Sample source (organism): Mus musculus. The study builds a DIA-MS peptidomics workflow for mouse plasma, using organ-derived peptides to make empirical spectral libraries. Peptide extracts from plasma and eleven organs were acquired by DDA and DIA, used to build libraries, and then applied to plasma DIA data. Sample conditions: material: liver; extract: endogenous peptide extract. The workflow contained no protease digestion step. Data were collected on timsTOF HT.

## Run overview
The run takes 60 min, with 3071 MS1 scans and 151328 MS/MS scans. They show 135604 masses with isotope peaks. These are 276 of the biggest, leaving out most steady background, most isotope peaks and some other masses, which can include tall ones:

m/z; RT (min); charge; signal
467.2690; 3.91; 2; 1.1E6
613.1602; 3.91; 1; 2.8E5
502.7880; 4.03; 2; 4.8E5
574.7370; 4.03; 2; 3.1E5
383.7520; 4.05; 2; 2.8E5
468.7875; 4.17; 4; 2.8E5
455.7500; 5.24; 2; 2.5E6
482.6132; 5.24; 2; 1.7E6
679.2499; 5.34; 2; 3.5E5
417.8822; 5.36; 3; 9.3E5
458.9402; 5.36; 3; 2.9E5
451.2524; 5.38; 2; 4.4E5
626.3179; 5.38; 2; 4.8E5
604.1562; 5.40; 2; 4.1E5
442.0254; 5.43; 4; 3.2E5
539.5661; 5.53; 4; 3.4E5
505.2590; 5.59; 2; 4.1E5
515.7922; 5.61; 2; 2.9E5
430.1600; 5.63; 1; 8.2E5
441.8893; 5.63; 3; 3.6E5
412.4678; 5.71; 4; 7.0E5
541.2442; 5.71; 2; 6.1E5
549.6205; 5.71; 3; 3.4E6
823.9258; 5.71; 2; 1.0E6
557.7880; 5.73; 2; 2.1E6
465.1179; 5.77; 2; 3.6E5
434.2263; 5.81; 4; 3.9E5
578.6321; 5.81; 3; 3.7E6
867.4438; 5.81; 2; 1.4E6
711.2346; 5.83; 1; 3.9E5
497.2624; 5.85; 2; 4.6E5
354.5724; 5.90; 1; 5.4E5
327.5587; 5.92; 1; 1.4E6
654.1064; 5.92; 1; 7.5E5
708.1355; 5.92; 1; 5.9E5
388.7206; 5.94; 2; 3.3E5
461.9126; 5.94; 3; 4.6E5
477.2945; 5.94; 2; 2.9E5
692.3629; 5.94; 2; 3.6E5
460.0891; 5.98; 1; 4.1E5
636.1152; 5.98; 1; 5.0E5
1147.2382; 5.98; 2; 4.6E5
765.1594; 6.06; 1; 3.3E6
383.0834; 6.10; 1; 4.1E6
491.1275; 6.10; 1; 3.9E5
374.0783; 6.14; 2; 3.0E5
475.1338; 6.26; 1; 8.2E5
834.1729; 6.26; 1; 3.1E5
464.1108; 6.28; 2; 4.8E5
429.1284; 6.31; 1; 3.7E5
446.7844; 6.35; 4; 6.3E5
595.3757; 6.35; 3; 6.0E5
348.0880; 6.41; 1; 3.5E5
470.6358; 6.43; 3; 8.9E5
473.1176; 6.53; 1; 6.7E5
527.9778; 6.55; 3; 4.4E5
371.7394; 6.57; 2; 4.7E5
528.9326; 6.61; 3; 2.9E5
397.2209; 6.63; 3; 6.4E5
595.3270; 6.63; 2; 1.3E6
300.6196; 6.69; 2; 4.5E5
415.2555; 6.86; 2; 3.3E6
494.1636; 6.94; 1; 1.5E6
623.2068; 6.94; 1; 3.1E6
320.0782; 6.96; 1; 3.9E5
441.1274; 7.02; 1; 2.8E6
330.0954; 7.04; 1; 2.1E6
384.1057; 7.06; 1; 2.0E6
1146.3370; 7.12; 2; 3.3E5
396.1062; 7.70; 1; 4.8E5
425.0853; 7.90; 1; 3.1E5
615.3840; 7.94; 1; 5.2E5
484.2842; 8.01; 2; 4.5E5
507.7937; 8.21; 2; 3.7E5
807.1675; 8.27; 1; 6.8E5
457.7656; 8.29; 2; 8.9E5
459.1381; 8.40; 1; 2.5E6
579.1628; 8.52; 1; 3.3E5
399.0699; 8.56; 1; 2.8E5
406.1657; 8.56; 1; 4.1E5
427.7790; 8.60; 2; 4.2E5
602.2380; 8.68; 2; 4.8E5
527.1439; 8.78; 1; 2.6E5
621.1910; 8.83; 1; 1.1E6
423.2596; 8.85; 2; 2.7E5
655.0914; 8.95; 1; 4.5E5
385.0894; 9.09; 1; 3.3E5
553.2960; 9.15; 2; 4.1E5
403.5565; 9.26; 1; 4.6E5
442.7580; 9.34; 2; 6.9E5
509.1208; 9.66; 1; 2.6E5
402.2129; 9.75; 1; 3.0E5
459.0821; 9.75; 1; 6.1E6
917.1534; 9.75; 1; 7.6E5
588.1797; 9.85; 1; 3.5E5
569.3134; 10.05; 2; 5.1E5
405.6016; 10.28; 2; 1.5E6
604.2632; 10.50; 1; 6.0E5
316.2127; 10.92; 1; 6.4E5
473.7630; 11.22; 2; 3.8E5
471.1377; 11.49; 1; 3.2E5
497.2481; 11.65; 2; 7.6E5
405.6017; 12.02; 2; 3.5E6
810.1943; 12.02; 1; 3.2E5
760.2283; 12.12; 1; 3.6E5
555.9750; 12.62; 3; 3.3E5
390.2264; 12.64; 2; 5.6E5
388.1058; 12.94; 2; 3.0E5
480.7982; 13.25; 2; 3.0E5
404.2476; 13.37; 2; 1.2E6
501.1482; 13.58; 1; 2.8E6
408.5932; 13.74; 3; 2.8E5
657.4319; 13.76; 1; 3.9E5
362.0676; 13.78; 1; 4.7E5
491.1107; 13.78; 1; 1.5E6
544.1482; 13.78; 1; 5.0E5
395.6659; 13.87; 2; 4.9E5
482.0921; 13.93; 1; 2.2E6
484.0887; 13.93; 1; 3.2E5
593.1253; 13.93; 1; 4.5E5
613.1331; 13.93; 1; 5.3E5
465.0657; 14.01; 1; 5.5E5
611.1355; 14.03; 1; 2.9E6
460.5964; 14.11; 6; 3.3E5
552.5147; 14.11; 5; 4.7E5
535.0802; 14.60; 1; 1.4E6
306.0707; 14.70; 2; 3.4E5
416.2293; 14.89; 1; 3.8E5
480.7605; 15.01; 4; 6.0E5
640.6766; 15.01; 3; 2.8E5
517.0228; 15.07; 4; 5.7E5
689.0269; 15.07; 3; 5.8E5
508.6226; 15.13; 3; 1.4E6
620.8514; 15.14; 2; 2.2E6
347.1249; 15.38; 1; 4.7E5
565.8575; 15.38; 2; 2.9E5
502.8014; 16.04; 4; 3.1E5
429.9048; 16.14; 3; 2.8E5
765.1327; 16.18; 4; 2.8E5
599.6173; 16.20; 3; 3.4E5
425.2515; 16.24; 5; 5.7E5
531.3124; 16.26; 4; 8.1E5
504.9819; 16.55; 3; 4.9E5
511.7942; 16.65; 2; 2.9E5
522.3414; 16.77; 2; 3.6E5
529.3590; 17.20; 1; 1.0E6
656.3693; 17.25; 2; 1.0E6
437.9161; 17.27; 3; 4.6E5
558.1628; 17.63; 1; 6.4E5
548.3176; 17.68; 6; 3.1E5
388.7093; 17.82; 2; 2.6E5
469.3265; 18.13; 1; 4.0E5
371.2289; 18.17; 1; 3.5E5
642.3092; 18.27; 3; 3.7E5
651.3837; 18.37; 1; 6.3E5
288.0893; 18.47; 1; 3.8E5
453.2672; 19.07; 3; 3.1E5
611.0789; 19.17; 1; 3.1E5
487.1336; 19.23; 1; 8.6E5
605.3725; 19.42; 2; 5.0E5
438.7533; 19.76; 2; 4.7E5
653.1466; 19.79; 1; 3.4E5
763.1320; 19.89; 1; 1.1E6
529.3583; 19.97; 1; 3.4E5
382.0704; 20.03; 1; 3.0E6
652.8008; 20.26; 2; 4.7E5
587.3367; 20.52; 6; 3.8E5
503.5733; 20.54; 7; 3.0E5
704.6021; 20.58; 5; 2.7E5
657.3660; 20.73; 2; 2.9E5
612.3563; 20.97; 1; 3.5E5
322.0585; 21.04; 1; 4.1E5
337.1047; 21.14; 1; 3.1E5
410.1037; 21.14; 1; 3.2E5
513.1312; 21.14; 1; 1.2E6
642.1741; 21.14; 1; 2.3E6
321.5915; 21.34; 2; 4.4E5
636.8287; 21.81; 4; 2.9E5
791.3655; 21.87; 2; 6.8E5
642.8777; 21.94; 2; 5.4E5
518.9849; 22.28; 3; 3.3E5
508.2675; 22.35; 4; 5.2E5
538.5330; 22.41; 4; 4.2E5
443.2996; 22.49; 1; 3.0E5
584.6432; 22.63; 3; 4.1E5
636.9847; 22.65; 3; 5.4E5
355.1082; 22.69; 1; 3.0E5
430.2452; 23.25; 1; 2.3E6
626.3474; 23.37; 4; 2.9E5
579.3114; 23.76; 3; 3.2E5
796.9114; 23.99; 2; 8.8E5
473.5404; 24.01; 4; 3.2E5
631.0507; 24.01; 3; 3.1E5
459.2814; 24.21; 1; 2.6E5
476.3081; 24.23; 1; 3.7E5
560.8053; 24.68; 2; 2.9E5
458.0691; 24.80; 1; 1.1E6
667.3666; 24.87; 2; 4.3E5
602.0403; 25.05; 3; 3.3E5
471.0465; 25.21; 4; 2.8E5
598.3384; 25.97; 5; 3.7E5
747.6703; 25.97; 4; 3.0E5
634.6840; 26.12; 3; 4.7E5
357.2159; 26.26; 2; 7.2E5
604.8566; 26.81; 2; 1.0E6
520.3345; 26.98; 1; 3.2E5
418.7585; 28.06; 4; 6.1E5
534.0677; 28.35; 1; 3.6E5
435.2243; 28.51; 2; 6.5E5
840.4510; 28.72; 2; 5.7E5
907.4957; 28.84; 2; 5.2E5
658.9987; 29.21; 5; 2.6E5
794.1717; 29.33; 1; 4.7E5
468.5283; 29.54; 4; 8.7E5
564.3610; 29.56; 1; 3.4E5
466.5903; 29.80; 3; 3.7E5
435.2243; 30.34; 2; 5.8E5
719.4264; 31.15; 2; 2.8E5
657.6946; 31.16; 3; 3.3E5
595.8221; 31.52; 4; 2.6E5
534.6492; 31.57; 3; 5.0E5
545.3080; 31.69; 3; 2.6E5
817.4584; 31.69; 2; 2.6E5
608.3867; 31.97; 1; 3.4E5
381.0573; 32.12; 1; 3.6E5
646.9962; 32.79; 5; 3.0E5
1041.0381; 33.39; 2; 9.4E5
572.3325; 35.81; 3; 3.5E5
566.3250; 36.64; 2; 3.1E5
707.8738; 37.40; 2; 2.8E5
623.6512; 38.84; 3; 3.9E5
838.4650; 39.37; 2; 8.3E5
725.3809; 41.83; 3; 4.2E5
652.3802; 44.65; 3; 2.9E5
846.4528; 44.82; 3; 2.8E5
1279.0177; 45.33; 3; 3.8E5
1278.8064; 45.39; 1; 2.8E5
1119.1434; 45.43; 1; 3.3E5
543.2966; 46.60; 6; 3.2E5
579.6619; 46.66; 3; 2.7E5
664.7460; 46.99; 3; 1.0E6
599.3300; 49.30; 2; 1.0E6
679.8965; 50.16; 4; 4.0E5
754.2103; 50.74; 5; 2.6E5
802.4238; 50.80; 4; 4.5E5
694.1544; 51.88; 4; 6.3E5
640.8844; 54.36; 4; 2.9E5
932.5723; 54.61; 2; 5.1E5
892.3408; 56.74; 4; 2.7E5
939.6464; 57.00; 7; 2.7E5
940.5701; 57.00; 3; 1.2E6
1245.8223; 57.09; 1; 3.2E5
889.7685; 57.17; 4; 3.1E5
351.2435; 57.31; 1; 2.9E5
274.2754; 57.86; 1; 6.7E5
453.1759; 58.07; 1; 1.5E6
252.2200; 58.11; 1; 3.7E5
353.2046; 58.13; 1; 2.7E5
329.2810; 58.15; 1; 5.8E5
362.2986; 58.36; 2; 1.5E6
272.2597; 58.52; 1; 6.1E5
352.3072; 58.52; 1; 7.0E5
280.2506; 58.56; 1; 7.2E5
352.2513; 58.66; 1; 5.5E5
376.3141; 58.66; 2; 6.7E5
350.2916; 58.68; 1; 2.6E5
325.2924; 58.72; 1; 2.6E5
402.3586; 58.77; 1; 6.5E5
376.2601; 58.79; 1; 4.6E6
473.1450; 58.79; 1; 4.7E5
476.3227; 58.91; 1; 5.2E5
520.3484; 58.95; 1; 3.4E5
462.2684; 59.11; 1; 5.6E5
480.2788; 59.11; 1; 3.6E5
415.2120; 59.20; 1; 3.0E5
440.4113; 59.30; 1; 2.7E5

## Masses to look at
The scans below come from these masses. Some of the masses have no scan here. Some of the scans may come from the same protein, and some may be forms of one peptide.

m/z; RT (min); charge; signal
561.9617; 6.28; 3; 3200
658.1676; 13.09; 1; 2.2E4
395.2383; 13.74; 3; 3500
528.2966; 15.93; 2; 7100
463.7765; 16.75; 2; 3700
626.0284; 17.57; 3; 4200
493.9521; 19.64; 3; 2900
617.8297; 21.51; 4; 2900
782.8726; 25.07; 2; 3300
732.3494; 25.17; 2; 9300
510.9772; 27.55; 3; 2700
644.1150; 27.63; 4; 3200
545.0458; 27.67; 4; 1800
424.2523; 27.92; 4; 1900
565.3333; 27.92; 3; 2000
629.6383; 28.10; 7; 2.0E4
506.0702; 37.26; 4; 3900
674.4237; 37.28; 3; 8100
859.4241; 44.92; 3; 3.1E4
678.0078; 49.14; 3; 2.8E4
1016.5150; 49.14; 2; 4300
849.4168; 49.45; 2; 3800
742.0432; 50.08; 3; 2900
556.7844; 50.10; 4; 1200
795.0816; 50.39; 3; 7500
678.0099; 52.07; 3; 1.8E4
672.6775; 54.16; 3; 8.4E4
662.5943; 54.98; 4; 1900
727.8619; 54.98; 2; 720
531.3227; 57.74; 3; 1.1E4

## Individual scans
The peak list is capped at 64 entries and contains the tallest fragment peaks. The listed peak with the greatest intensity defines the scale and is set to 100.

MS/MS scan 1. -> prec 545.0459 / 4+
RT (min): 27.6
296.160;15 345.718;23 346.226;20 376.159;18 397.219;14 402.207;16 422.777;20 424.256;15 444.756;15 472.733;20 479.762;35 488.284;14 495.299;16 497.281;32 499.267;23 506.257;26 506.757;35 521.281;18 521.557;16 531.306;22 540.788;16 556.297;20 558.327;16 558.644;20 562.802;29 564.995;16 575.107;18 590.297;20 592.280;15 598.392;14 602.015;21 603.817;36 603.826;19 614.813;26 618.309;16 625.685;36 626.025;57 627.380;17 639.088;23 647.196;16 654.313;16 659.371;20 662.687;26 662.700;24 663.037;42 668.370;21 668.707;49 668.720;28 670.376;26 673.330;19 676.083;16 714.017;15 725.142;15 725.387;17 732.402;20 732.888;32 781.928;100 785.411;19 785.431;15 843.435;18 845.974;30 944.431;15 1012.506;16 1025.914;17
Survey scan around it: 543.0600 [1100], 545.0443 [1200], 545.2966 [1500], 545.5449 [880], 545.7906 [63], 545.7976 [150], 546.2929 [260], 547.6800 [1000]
Proposed peptides: {"[+42.0106]-MEALKVEKFTTANRGNGLR": "near certain"}
Protein: Histone-lysine N-methyltransferase SMYD3 (Smyd3, Q9CWR2)
What each peak is:
479.76  y9++
499.27  y5-NH3
521.28  y10-H2O++
540.79  parent-NH3++++
602.02  y16+++
603.82  y11++
625.69  y17+++
626.03  y17+++ 13C
668.71  y18+++
732.40  y13++
781.93  y14++
843.44  b7
845.97  y15++

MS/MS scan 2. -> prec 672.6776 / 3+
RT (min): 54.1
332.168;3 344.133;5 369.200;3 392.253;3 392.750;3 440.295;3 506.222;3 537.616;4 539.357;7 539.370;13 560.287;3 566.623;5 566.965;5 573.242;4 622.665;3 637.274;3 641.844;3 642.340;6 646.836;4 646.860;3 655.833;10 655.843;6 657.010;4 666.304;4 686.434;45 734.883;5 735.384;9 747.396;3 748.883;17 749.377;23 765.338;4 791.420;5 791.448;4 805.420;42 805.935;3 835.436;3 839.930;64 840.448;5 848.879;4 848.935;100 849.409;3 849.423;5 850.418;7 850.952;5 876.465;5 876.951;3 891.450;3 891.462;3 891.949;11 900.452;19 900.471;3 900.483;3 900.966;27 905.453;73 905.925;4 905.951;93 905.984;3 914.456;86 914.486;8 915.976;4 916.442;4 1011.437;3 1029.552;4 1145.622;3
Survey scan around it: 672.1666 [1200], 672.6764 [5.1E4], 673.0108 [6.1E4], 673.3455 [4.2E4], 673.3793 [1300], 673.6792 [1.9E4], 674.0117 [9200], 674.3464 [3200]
Proposed peptides: {"GRLLVFPMDGSHWLSMLG": "near certain"}
Protein: UDP-glucuronosyltransferase 1A1 (Ugt1a1, Q63886)
What each peak is:
392.25  b7++
440.30  b4
539.37  b5
646.84  b12-H2O++
655.83  b12++
686.43  b6
748.88  b13++
749.38  b13++ 13C
805.42  b14++
839.93  b15-H2O++
848.94  b15++
905.45  b16-H2O++
905.95  b16-NH3++
914.46  b16++
1029.55  b9

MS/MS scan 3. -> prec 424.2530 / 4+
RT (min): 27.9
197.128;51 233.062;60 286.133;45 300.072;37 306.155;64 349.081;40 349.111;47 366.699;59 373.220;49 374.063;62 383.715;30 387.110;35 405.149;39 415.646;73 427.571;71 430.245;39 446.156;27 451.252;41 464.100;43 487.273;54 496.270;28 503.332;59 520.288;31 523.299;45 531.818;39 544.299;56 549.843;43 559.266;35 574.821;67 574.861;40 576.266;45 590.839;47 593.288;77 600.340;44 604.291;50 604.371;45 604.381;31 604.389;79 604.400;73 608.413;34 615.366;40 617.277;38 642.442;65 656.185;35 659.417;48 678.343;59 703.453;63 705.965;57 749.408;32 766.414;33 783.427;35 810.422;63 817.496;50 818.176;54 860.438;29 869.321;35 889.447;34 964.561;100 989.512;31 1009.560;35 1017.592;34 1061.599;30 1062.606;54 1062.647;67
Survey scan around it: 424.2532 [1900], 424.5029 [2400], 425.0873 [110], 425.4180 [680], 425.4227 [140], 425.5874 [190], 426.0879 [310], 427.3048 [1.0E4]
Proposed peptides: {"LTLAPHPFNVTISKR": "very likely"}
Protein: Cytochrome P450 2U1 (Cyp2u1, Q9CX98)
What each peak is:
197.13  b2-H2O
306.16  internal-APH
373.22  y3-NH3
430.25  b8-H2O++
487.27  b9-H2O++
496.27  b9++
503.33  y4
590.84  y10-H2O++
593.29  internal-PHPFN
604.38  y5
615.37  b6-H2O
703.45  y6
817.50  y7
964.56  y8
1061.60  y9

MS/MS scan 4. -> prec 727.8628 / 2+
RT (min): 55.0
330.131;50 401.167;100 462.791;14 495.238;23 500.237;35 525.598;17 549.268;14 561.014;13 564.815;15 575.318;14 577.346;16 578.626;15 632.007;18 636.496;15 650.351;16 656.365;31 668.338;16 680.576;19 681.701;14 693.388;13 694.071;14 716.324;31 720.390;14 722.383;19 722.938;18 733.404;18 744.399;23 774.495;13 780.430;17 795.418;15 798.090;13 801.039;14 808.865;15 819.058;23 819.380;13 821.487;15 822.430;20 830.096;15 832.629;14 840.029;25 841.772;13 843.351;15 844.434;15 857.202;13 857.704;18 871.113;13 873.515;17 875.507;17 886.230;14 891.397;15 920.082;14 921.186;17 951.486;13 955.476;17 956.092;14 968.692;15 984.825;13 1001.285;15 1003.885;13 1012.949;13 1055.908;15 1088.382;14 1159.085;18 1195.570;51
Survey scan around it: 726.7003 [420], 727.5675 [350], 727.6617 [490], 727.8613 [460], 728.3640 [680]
Proposed peptides: {"[+42.0106]-TDAAVSFAKDFLAG": "very likely"}
Protein: ADP/ATP translocase 2 (Slc25a5, P51881)
What each peak is:
330.13  b3
401.17  b4
500.24  b5
650.35  y6
716.32  b7-H2O
1195.57  b11

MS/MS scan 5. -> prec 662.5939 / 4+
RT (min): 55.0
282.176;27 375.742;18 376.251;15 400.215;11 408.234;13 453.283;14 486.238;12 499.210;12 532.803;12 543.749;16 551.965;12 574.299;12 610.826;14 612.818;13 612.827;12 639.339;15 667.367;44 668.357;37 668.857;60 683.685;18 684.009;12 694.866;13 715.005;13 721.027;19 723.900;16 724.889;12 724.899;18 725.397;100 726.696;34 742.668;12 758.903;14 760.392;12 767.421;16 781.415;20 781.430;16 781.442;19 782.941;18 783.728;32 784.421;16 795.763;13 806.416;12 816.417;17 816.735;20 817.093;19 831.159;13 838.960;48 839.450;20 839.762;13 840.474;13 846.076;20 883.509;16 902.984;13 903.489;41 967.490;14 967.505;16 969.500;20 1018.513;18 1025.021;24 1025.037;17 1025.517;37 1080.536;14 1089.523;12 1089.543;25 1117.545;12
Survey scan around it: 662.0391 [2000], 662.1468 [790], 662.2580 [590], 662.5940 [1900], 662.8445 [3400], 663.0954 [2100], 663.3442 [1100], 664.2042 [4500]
Proposed peptides: {"LSVGLEDEQDLLEDLDRALKAAHP": "very likely"}
Protein: Cystathionine gamma-lyase (Cth, Q8VCN5)
What each peak is:
408.23  internal-KAAH
668.36  y12++
668.86  y12++ 13C
683.69  y18+++
724.90  y13++
726.70  y19+++
781.44  y14++
816.42  y22+++
838.96  y15++
902.98  y16++
967.51  y17++
1025.02  y18++
1025.52  y18++ 13C
1080.54  y19-H2O++
1089.54  y19++

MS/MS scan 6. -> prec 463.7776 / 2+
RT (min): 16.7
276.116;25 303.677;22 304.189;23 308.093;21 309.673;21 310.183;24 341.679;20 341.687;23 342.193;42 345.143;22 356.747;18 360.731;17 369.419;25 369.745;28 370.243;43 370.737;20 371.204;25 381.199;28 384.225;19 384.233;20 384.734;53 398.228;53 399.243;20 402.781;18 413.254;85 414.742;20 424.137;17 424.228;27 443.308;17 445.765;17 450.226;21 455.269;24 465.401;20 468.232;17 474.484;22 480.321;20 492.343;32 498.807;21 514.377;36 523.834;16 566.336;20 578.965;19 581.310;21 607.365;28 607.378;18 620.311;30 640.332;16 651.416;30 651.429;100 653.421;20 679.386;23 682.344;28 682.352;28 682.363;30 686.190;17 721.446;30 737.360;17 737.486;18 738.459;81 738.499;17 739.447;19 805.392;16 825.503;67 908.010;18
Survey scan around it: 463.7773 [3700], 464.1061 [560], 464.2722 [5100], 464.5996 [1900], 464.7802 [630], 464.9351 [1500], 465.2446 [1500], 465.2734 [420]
Proposed peptides: {"TSSHRLLL": "near certain"}
Protein: Probable imidazolonepropionase (Amdhd1, Q9DBA8)
What each peak is:
276.12  b3
341.69  b6++
360.73  y6-H2O++
381.20  internal-SHR
398.23  b7++
413.25  y7++
455.27  parent-NH3++
468.23  internal-SSHR
514.38  y4
651.43  y5
682.36  b6
721.45  y6-NH3
738.46  y6
825.50  y7

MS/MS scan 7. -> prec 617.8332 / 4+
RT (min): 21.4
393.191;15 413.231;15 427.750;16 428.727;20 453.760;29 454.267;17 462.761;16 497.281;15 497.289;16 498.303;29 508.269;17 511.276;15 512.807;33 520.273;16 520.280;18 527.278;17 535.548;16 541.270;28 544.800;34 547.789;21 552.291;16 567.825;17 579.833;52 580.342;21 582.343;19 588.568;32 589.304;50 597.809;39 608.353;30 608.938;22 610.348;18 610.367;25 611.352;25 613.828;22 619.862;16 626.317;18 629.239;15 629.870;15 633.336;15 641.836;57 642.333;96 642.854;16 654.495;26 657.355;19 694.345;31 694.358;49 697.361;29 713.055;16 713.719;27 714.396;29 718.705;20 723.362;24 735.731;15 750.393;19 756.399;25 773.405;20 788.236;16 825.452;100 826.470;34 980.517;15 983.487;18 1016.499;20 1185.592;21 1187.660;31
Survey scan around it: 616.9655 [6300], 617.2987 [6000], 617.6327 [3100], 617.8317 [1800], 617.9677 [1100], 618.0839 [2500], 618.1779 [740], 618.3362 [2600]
Proposed peptides: {"TNPRVEKVVYPGLPSHPQHELA": "very likely"}
Protein: Cystathionine gamma-lyase (Cth, Q8VCN5)
What each peak is:
413.23  b7++
453.76  b8-H2O++
462.76  b8++
589.30  internal-PGLPSH
610.37  internal-PRVEK
641.84  y12++
694.36  y6
697.36  b6
713.06  b19+++
723.36  y13++
825.45  b7
1185.59  y11

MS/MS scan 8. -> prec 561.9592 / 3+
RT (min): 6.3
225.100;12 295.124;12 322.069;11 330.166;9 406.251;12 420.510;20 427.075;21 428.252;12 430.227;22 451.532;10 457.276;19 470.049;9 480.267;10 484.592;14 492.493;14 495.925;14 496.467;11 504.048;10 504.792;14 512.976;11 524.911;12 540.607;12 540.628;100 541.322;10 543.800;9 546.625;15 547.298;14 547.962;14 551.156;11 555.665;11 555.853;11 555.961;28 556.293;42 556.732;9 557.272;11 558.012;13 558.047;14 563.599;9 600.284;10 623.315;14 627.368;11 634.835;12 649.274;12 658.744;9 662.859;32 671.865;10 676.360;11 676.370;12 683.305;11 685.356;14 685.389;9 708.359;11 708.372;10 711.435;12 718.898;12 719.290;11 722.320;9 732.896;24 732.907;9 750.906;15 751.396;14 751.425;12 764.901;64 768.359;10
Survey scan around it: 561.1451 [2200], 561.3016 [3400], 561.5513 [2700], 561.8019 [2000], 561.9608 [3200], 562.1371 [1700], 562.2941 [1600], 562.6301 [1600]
Proposed peptides: {"AKGRVADRSPTEM[+15.9949]LH": "toss-up"}
Protein: Transmembrane protein 41B (Tmem41b, Q8K1A5), if the peptide is right
What each peak is:
540.63  parent-CH4SO+++
555.96  parent-H2O+++
556.29  parent-NH3+++
634.84  b12++
708.36  b13++
764.90  b14++

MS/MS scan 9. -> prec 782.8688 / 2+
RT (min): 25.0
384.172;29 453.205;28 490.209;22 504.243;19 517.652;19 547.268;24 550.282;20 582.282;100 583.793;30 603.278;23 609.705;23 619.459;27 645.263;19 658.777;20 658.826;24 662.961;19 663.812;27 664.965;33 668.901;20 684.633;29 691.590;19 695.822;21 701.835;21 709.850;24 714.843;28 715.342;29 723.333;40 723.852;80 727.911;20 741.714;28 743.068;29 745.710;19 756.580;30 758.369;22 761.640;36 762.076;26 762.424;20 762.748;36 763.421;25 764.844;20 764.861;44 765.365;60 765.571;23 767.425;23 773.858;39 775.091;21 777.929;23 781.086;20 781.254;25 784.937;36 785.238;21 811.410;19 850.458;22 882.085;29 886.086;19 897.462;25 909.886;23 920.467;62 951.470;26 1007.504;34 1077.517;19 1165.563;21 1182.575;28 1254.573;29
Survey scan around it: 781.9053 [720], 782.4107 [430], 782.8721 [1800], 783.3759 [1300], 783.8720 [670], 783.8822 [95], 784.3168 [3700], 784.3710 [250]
Proposed peptides: {"PAHMLQEISSSYTT": "very likely"}
Protein: Acyl-CoA desaturase 1 (Scd1, P13516)
What each peak is:
384.17  y3
453.21  y4-H2O
504.24  b9++
550.28  b5
582.28  b11-H2O++
645.26  y6
663.81  b12-H2O++
723.33  b13++
758.37  y7
773.86  parent-H2O++
920.47  b8
1007.50  b9
1077.52  b10-NH3

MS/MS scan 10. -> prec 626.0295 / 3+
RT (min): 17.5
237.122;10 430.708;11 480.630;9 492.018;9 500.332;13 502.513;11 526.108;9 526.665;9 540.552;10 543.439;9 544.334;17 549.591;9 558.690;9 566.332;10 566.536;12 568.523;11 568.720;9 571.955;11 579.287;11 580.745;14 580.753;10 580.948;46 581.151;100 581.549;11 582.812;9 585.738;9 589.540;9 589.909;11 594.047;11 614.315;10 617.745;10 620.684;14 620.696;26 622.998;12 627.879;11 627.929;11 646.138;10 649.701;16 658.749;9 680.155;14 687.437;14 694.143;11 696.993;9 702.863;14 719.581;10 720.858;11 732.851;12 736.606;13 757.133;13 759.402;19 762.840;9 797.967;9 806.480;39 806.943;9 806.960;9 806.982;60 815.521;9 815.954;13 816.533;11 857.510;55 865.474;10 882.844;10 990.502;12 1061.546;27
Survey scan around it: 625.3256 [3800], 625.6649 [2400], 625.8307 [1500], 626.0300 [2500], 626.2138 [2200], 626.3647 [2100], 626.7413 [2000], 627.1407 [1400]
Proposed peptides: {"YTGTRPSNLAKNTILVK": "near certain"}
Protein: UDP-glucuronosyltransferase 1A1 (Ugt1a1, Q63886) (or a close relative)
What each peak is:
237.12  a2
500.33  y9++
579.29  b5
687.44  y6
702.86  b13++
759.40  b14++
797.97  y15-NH3++
806.48  y15++
806.94  b15-H2O++
806.98  y15++ 13C
815.52  y7
815.95  b15++
865.47  b16++
990.50  b9
1061.55  b10

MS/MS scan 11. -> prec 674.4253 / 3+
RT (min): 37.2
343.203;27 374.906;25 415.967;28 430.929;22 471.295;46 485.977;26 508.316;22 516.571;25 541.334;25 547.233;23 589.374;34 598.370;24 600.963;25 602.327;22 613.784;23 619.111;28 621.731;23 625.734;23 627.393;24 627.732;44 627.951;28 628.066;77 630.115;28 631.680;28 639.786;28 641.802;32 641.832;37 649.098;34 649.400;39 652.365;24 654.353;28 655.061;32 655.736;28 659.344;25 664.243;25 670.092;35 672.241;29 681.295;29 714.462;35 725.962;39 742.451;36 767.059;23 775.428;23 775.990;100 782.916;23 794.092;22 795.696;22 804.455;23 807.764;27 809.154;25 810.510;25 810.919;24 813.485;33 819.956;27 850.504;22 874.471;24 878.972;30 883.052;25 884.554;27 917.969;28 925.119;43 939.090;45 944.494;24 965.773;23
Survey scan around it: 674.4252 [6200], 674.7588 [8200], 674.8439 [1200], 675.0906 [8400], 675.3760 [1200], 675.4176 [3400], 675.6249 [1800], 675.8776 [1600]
Proposed peptides: {"AAISKTAVAPIERVKLLLQ": "toss-up"}
Protein: ADP/ATP translocase 2 (Slc25a5, P51881), if the peptide is right
What each peak is:
343.20  b4
471.30  b5
589.37  y16+++
742.45  b8
775.99  y14++
813.49  b9

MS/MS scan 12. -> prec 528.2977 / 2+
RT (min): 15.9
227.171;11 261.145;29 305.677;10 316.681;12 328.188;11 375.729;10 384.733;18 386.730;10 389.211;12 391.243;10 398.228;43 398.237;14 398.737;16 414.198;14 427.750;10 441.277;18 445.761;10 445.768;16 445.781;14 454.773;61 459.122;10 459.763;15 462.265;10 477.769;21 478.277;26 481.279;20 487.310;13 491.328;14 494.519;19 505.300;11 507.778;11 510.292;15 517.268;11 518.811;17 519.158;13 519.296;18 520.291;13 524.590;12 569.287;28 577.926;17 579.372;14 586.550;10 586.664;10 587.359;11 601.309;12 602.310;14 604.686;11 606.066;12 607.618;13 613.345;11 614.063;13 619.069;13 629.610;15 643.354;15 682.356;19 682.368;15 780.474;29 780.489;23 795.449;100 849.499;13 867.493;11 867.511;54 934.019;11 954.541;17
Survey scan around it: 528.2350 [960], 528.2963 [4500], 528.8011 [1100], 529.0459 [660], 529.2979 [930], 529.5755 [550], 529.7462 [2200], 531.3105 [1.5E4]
Against scan 6, this peptide measures about 129.04 Da heavier. The peaks in common include that scan's b6 and b7++. Shifted by that mass, divided by the ion's charge: that scan's y5 to 780.47 (y6 here), y6 to 867.51 (y7 here), y7 to 954.54 (y8 here), y7++ to 477.77 (y8++ here).
Proposed peptides: {"TSSHRLLLE": "near certain"}
Protein: Probable imidazolonepropionase (Amdhd1, Q9DBA8)
What each peak is:
261.15  y2
398.23  b7++
445.76  b8-H2O++
454.77  b8++
477.77  y8++
487.31  y4
519.30  parent-H2O++
569.29  b5
682.37  b6
780.47  y6
795.45  b7
849.50  y7-H2O
867.51  y7
954.54  y8

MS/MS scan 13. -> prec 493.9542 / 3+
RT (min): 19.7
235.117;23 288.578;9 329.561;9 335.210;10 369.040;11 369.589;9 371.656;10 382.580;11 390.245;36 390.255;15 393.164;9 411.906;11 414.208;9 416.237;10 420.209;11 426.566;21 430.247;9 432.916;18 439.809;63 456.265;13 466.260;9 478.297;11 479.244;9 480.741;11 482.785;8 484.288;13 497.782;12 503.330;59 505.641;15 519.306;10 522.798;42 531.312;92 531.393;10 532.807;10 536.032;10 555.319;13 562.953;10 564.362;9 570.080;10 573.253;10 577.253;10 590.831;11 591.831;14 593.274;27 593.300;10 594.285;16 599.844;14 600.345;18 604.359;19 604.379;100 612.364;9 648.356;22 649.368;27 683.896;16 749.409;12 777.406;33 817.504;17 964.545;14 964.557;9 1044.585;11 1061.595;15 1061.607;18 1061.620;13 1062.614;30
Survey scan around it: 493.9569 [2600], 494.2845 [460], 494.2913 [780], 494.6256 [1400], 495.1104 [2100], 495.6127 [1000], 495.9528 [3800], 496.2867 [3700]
Compared with scan 3, the neutral mass is about 214.14 Da lighter. Recurring here: that scan's y4, y5, y7, y8 and y9.
Proposed peptides: {"LAPHPFNVTISKR": "near certain"}
Protein: Cytochrome P450 2U1 (Cyp2u1, Q9CX98)
What each peak is:
235.12  internal-PH
390.25  y3
479.24  internal-PHPF
482.79  y8++
503.33  y4
522.80  y9-NH3++
531.31  y9++
590.83  y10-H2O++
599.84  y10++
600.35  y10++ 13C
604.38  y5
648.36  y11++
683.90  y12++
749.41  a7
777.41  b7
817.50  y7
964.56  y8
1044.59  y9-NH3
1061.61  y9

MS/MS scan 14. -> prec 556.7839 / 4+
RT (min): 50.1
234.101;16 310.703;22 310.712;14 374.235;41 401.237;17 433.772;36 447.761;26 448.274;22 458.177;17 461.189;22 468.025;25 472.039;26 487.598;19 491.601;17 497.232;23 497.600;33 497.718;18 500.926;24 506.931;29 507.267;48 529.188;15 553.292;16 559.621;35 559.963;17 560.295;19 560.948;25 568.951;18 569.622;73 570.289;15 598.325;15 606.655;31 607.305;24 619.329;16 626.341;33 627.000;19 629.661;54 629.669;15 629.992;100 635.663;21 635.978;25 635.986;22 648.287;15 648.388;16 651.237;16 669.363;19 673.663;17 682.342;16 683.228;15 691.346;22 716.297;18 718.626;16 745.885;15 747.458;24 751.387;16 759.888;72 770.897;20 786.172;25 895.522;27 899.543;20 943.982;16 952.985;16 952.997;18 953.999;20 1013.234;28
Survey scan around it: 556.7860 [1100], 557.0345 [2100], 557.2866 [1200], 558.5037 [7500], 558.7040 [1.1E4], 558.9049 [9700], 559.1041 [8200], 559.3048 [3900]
Relative to scan 2, the neutral mass is about 208.10 Da heavier. Shifted by that mass, divided by the ion's charge: that scan's b4 to 648.39 (b6 here), b5 to 747.46 (b7 here), b12++ to 759.89 (b14++ here), b15++ to 952.99 (b17++ here).
Proposed peptides: {"HAGRLLVFPMDGSHWLSMLG": "very likely"}
Protein: UDP-glucuronosyltransferase 1A1 (Ugt1a1, Q63886)
What each peak is:
374.24  b7++
447.76  b8++
506.93  b14+++
507.27  b14+++ 13C
553.29  b10-NH3++
568.95  b15+++
606.66  b16+++
619.33  b11++
635.66  b17+++
648.39  b6
682.34  b13-H2O++
691.35  b13++
747.46  b7
759.89  b14++
943.98  b17-H2O++
952.99  b17++

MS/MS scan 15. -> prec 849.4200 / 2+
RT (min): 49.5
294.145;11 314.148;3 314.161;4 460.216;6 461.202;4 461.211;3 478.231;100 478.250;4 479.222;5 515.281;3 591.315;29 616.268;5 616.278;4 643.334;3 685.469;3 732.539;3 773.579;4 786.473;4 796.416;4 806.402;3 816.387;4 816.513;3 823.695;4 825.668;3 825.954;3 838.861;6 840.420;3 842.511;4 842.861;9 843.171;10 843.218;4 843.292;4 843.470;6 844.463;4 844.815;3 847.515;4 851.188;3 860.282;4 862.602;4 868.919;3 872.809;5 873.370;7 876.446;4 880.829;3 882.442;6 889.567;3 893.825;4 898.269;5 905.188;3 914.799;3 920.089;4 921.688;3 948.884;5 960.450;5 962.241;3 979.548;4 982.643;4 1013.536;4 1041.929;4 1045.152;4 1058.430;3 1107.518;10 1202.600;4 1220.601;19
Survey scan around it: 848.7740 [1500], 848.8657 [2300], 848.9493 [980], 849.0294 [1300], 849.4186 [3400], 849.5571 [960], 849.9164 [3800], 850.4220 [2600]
Proposed peptides: {"[+42.0106]-MQKDASLSGFLPSFQ": "very likely"}
Protein: Cystathionine gamma-lyase (Cth, Q8VCN5)
What each peak is:
294.15  y2
460.22  y4-H2O
461.20  y4-NH3
478.23  y4
591.32  y5
616.28  b5
816.39  b7
882.44  y8
960.45  b9
1107.52  b10
1202.60  b11-H2O
1220.60  b11

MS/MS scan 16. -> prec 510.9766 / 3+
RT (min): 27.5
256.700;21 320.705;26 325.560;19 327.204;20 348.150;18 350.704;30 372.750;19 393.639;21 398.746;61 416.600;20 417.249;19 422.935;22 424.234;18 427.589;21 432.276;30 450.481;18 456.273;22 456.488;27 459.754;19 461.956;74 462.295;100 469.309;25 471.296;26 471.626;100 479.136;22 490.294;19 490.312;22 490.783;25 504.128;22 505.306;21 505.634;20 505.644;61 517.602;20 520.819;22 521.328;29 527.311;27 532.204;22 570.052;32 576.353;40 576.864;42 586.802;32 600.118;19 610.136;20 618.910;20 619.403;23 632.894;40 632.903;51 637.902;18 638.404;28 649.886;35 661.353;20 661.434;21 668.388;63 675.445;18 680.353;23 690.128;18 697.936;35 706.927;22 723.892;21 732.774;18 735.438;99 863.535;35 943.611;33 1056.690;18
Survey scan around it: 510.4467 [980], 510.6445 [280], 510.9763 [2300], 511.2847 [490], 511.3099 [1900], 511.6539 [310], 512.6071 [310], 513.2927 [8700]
Proposed peptides: {"HAKAFLKNLKLFT": "very likely"}
Protein: Cystathionine gamma-lyase (Cth, Q8VCN5)
What each peak is:
398.75  b7++
432.28  y7++
490.29  y4-H2O
505.31  parent-NH3+++
576.35  b10++
632.89  b11++
668.39  b6
735.44  y6
863.54  y7

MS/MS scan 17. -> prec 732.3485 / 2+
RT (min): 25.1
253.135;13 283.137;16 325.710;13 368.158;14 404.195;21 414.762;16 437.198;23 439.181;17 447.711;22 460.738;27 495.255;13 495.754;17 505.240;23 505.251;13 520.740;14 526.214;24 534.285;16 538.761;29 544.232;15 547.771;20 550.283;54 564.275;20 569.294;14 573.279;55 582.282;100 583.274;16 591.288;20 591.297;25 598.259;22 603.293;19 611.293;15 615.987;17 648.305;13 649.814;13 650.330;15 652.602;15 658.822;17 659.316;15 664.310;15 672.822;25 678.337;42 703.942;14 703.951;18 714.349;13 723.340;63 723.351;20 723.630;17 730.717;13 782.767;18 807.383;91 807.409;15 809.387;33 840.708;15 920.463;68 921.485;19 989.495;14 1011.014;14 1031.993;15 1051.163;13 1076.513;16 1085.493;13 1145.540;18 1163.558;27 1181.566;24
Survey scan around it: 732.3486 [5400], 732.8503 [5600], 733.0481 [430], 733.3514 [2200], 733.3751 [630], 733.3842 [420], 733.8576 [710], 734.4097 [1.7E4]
Relative to scan 9, the neutral mass is about 101.04 Da lighter. Recurring here: scan 9's b5 and b8. Moved by the same mass, divided by the ion's charge: scan 9's b13++ to 672.82 (b12++ here), y6 to 544.23 (y5 here).
Proposed peptides: {"PAHMLQEISSSYT": "near certain"}
Protein: Acyl-CoA desaturase 1 (Scd1, P13516)
What each peak is:
404.20  b7++
437.20  b4
439.18  y4-H2O
460.74  b8++
495.26  b9-H2O++
526.21  y5-H2O
538.76  b10-H2O++
544.23  y5
547.77  b10++
550.28  b5
582.28  b11-H2O++
591.29  b11++
648.31  y11++
664.31  b12-NH3++
672.82  b12++
678.34  b6
723.34  parent-H2O++
807.38  b7
920.46  b8
989.50  b9-H2O
1076.51  b10-H2O
1163.56  b11-H2O
1181.57  b11

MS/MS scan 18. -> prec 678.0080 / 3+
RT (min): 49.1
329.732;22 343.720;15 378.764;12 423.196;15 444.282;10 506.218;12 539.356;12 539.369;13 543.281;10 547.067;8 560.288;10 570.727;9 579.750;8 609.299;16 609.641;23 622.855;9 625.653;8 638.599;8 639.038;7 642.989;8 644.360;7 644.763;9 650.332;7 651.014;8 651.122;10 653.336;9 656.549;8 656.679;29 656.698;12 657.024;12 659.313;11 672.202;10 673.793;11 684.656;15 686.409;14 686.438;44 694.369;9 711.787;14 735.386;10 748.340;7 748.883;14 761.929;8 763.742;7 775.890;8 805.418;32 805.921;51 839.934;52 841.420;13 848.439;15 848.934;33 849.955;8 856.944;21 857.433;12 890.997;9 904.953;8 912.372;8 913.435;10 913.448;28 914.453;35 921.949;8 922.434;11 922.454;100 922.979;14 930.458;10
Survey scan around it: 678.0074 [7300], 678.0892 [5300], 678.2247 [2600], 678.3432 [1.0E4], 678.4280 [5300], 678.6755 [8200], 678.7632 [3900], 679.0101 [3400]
Compared with scan 2, the neutral mass is about 15.99 Da heavier. Recurring here: that scan's b5, b6, b13++, b14++ and b15++. Moved by the same mass, divided by the ion's charge: scan 2's b16++ to 922.45.
Proposed peptides: {"GRLLVFPMDGSHWLSM[+15.9949]LG": "very likely"}
Protein: UDP-glucuronosyltransferase 1A1 (Ugt1a1, Q63886)
What each peak is:
343.72  b6++
423.20  y4
539.37  b5
656.68  parent-CH4SO+++
673.79  y12++
686.44  b6
748.88  b13++
805.42  b14++
805.92  b14++ 13C
839.93  b15-H2O++
848.93  b15++
913.45  b16-H2O++
922.45  b16++

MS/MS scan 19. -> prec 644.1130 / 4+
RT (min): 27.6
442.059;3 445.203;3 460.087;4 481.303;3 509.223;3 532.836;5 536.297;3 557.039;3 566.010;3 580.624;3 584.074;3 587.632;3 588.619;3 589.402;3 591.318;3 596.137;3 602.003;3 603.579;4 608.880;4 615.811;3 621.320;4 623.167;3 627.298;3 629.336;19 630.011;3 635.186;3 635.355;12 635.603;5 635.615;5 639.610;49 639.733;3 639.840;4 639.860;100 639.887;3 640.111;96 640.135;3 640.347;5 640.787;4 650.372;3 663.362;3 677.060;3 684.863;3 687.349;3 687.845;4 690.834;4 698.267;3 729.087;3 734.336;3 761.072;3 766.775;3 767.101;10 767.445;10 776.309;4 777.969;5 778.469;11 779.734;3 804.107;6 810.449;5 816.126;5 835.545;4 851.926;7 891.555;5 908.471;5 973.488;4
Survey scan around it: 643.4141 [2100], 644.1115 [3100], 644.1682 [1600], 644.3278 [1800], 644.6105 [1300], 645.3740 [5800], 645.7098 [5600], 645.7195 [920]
Proposed peptides: {"QFGGHHELIDYVITKGKVIYKK": "toss-up"}
Protein: Probable imidazolonepropionase (Amdhd1, Q9DBA8), if the peptide is right
What each peak is:
445.20  b8-NH3++
509.22  b5-H2O
532.84  y9++
639.61  parent-H2O++++
639.86  parent-NH3++++
640.11  parent-NH3++++ 13C
640.79  b11-NH3++
766.78  y20+++
776.31  b7-NH3
777.97  y13++
835.55  y7

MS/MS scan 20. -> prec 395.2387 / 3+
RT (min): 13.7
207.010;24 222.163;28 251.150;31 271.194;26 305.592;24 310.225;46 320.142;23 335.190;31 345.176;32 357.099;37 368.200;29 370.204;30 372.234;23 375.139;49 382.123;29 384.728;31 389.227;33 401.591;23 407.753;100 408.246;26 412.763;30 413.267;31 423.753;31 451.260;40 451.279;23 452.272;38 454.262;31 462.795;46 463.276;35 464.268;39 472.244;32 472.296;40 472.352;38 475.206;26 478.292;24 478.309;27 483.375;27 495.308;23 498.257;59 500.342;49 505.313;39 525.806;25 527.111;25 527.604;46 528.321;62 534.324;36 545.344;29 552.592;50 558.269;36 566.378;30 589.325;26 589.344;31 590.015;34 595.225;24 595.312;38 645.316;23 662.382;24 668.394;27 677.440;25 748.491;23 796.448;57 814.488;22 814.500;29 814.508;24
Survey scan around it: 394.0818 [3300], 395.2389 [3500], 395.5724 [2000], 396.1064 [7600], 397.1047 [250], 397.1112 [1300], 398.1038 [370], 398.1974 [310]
Proposed peptides: {"GALQHAKAFLK": "very likely"}
Protein: Cystathionine gamma-lyase (Cth, Q8VCN5)
What each peak is:
370.20  b4
389.23  b8++
407.75  y7++
463.28  y8-NH3++
478.31  y4
528.32  y9++
677.44  y6
814.49  y7

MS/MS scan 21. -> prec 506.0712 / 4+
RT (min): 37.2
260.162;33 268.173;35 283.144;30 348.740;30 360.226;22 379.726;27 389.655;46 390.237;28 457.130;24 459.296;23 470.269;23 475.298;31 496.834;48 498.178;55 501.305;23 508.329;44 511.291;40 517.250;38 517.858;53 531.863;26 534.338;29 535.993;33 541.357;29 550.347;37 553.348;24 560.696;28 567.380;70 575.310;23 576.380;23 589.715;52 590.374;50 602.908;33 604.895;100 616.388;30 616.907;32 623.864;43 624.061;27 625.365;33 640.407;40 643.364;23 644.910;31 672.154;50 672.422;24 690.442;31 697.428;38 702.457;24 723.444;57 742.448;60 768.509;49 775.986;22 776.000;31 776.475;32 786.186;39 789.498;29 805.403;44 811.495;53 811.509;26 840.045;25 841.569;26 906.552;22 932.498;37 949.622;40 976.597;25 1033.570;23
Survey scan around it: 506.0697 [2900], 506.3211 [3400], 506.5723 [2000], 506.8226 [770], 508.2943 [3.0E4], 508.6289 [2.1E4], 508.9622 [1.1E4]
Proposed peptides: {"AAISKTAVAPIERVKLLLQ": "very likely"}
Protein: ADP/ATP translocase 2 (Slc25a5, P51881)
What each peak is:
260.16  y2
348.74  y6-NH3++
550.35  b16+++
604.90  y10++
625.37  b7-H2O
640.41  y11++
742.45  b8
775.99  y14++
840.05  y15++

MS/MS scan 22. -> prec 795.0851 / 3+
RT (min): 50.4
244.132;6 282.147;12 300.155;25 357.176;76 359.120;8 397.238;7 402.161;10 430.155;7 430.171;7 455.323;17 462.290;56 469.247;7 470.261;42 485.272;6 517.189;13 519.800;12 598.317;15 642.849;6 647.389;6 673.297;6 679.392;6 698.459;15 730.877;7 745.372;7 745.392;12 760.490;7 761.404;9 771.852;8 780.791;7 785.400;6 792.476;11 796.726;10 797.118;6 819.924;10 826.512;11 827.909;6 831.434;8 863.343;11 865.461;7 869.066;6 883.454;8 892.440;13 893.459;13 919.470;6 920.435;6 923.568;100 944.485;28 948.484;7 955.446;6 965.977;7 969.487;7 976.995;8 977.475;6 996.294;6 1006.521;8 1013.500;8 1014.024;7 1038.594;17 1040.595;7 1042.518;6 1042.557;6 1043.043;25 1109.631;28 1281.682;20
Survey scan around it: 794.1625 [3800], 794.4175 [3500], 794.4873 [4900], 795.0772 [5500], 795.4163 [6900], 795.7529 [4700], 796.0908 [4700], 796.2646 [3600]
Proposed peptides: {"[+42.0106]-ASVGLQFQASAGDADPQSRPLLL": "near certain"}
Protein: Probable aminopeptidase NPEPL1 (Npepl1, Q6NSR8)
What each peak is:
282.15  b3-H2O
300.16  b3
357.18  b4
359.12  internal-GDAD
455.32  y4
462.29  y8++
470.26  b5
519.80  y9++
598.32  b6
679.39  internal-PQSRPL
698.46  y6
745.39  b7
819.92  y16++
826.51  y7
893.46  y17++
923.57  y8
944.49  b9
948.48  y18-H2O++
1014.02  y19++
1038.59  y9
1042.56  y20++
1109.63  y10
1281.68  y12

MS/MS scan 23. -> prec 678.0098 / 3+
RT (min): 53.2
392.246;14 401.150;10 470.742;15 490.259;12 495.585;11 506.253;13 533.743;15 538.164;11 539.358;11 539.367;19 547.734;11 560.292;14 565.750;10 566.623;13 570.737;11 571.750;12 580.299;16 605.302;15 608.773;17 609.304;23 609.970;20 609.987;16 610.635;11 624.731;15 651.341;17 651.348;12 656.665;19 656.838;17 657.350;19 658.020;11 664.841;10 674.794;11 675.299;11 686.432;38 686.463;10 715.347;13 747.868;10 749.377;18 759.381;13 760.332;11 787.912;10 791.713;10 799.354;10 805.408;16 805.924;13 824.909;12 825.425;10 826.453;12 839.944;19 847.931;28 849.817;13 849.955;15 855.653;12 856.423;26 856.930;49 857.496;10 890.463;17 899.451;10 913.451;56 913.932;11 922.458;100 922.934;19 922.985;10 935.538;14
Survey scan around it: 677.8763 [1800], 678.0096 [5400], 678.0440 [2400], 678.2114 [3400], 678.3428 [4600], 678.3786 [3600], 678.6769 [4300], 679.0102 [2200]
The same precursor as scan 18, but 4 min later. A modification may sit on another residue here, which would move the fragments between the two sites. Recurring here: scan 18's b5, b6 and b16++.
Proposed peptides: {"GRLLVFPM[+15.9949]DGSHWLSMLG": "likely", "GRLLVFPMDGSHWLSM[+15.9949]LG": "long shot"}
The fragments leave the site open.
Protein: UDP-glucuronosyltransferase 1A1 (Ugt1a1, Q63886)
What each peak is, assuming the first:
392.25  b7++
539.37  b5
686.43  b6
747.87  b13-H2O++
847.93  b15-H2O++
856.93  b15++
913.45  b16-H2O++
913.93  b16-NH3++
922.46  b16++

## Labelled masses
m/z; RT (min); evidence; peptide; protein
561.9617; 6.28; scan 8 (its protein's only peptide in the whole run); AKGRVADRSPTEM[+15.9949]LH (uncertain); Tmem41b, if the peptide is right (rests on one peptide)
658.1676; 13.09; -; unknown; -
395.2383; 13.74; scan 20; GALQHAKAFLK; Cth
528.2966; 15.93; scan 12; TSSHRLLLE; Amdhd1
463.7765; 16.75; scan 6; TSSHRLLL; Amdhd1
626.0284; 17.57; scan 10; YTGTRPSNLAKNTILVK; Ugt1a1 (or a close relative)
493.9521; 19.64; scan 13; LAPHPFNVTISKR; Cyp2u1
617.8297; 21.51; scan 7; TNPRVEKVVYPGLPSHPQHELA; Cth
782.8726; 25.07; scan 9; PAHMLQEISSSYTT; Scd1
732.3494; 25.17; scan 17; PAHMLQEISSSYT; Scd1
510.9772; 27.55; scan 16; HAKAFLKNLKLFT; Cth
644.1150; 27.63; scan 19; QFGGHHELIDYVITKGKVIYKK (uncertain); Amdhd1, if the peptide is right
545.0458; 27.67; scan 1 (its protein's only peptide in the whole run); [+42.0106]-MEALKVEKFTTANRGNGLR; Smyd3 (rests on one peptide)
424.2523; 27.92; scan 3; LTLAPHPFNVTISKR; Cyp2u1
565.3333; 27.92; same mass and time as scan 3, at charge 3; LTLAPHPFNVTISKR; Cyp2u1
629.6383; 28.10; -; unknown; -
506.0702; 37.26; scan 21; AAISKTAVAPIERVKLLLQ; Slc25a5
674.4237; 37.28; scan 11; AAISKTAVAPIERVKLLLQ (uncertain); Slc25a5, if the peptide is right
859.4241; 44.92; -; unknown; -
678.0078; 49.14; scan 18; GRLLVFPMDGSHWLSM[+15.9949]LG; Ugt1a1
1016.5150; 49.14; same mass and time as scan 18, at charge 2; GRLLVFPMDGSHWLSM[+15.9949]LG; Ugt1a1
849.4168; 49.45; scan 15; [+42.0106]-MQKDASLSGFLPSFQ; Cth
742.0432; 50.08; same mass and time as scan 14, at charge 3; HAGRLLVFPMDGSHWLSMLG; Ugt1a1
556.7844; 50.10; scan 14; HAGRLLVFPMDGSHWLSMLG; Ugt1a1
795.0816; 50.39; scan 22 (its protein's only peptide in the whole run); [+42.0106]-ASVGLQFQASAGDADPQSRPLLL; Npepl1 (rests on one peptide)
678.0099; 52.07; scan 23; GRLLVFPM[+15.9949]DGSHWLSMLG (site uncertain); Ugt1a1
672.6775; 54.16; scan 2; GRLLVFPMDGSHWLSMLG; Ugt1a1
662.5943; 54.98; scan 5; LSVGLEDEQDLLEDLDRALKAAHP; Cth
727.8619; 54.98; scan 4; [+42.0106]-TDAAVSFAKDFLAG; Slc25a5
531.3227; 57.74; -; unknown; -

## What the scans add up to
- Scans 2, 10, 14, 18 and 23: 3 peptides of UDP-glucuronosyltransferase 1A1 (Ugt1a1, Q63886). These scans cover residues 28-47 and 339-355 of its 535 residues. 1 of the peptides could also come from a close relative.
- Scans 3 and 13: 2 peptides of Cytochrome P450 2U1 (Cyp2u1, Q9CX98). These scans cover residues 516-530 of its 530 residues.
- Scans 4 and 21: 2 peptides of ADP/ATP translocase 2 (Slc25a5, P51881). These scans cover residues 2-15 and 19-37 of its 298 residues. Scan 11 may belong here too.
- Scans 5, 7, 15, 16 and 20: 5 peptides of Cystathionine gamma-lyase (Cth, Q8VCN5). These scans cover residues 1-15, 281-302, 319-335 and 375-398 of its 398 residues.
- Scans 6 and 12: 2 peptides of Probable imidazolonepropionase (Amdhd1, Q9DBA8). These scans cover residues 2-10 of its 426 residues. Scan 19 may belong here too.
- Scans 9 and 17: 2 peptides of Acyl-CoA desaturase 1 (Scd1, P13516). These scans cover residues 2-15 of its 355 residues.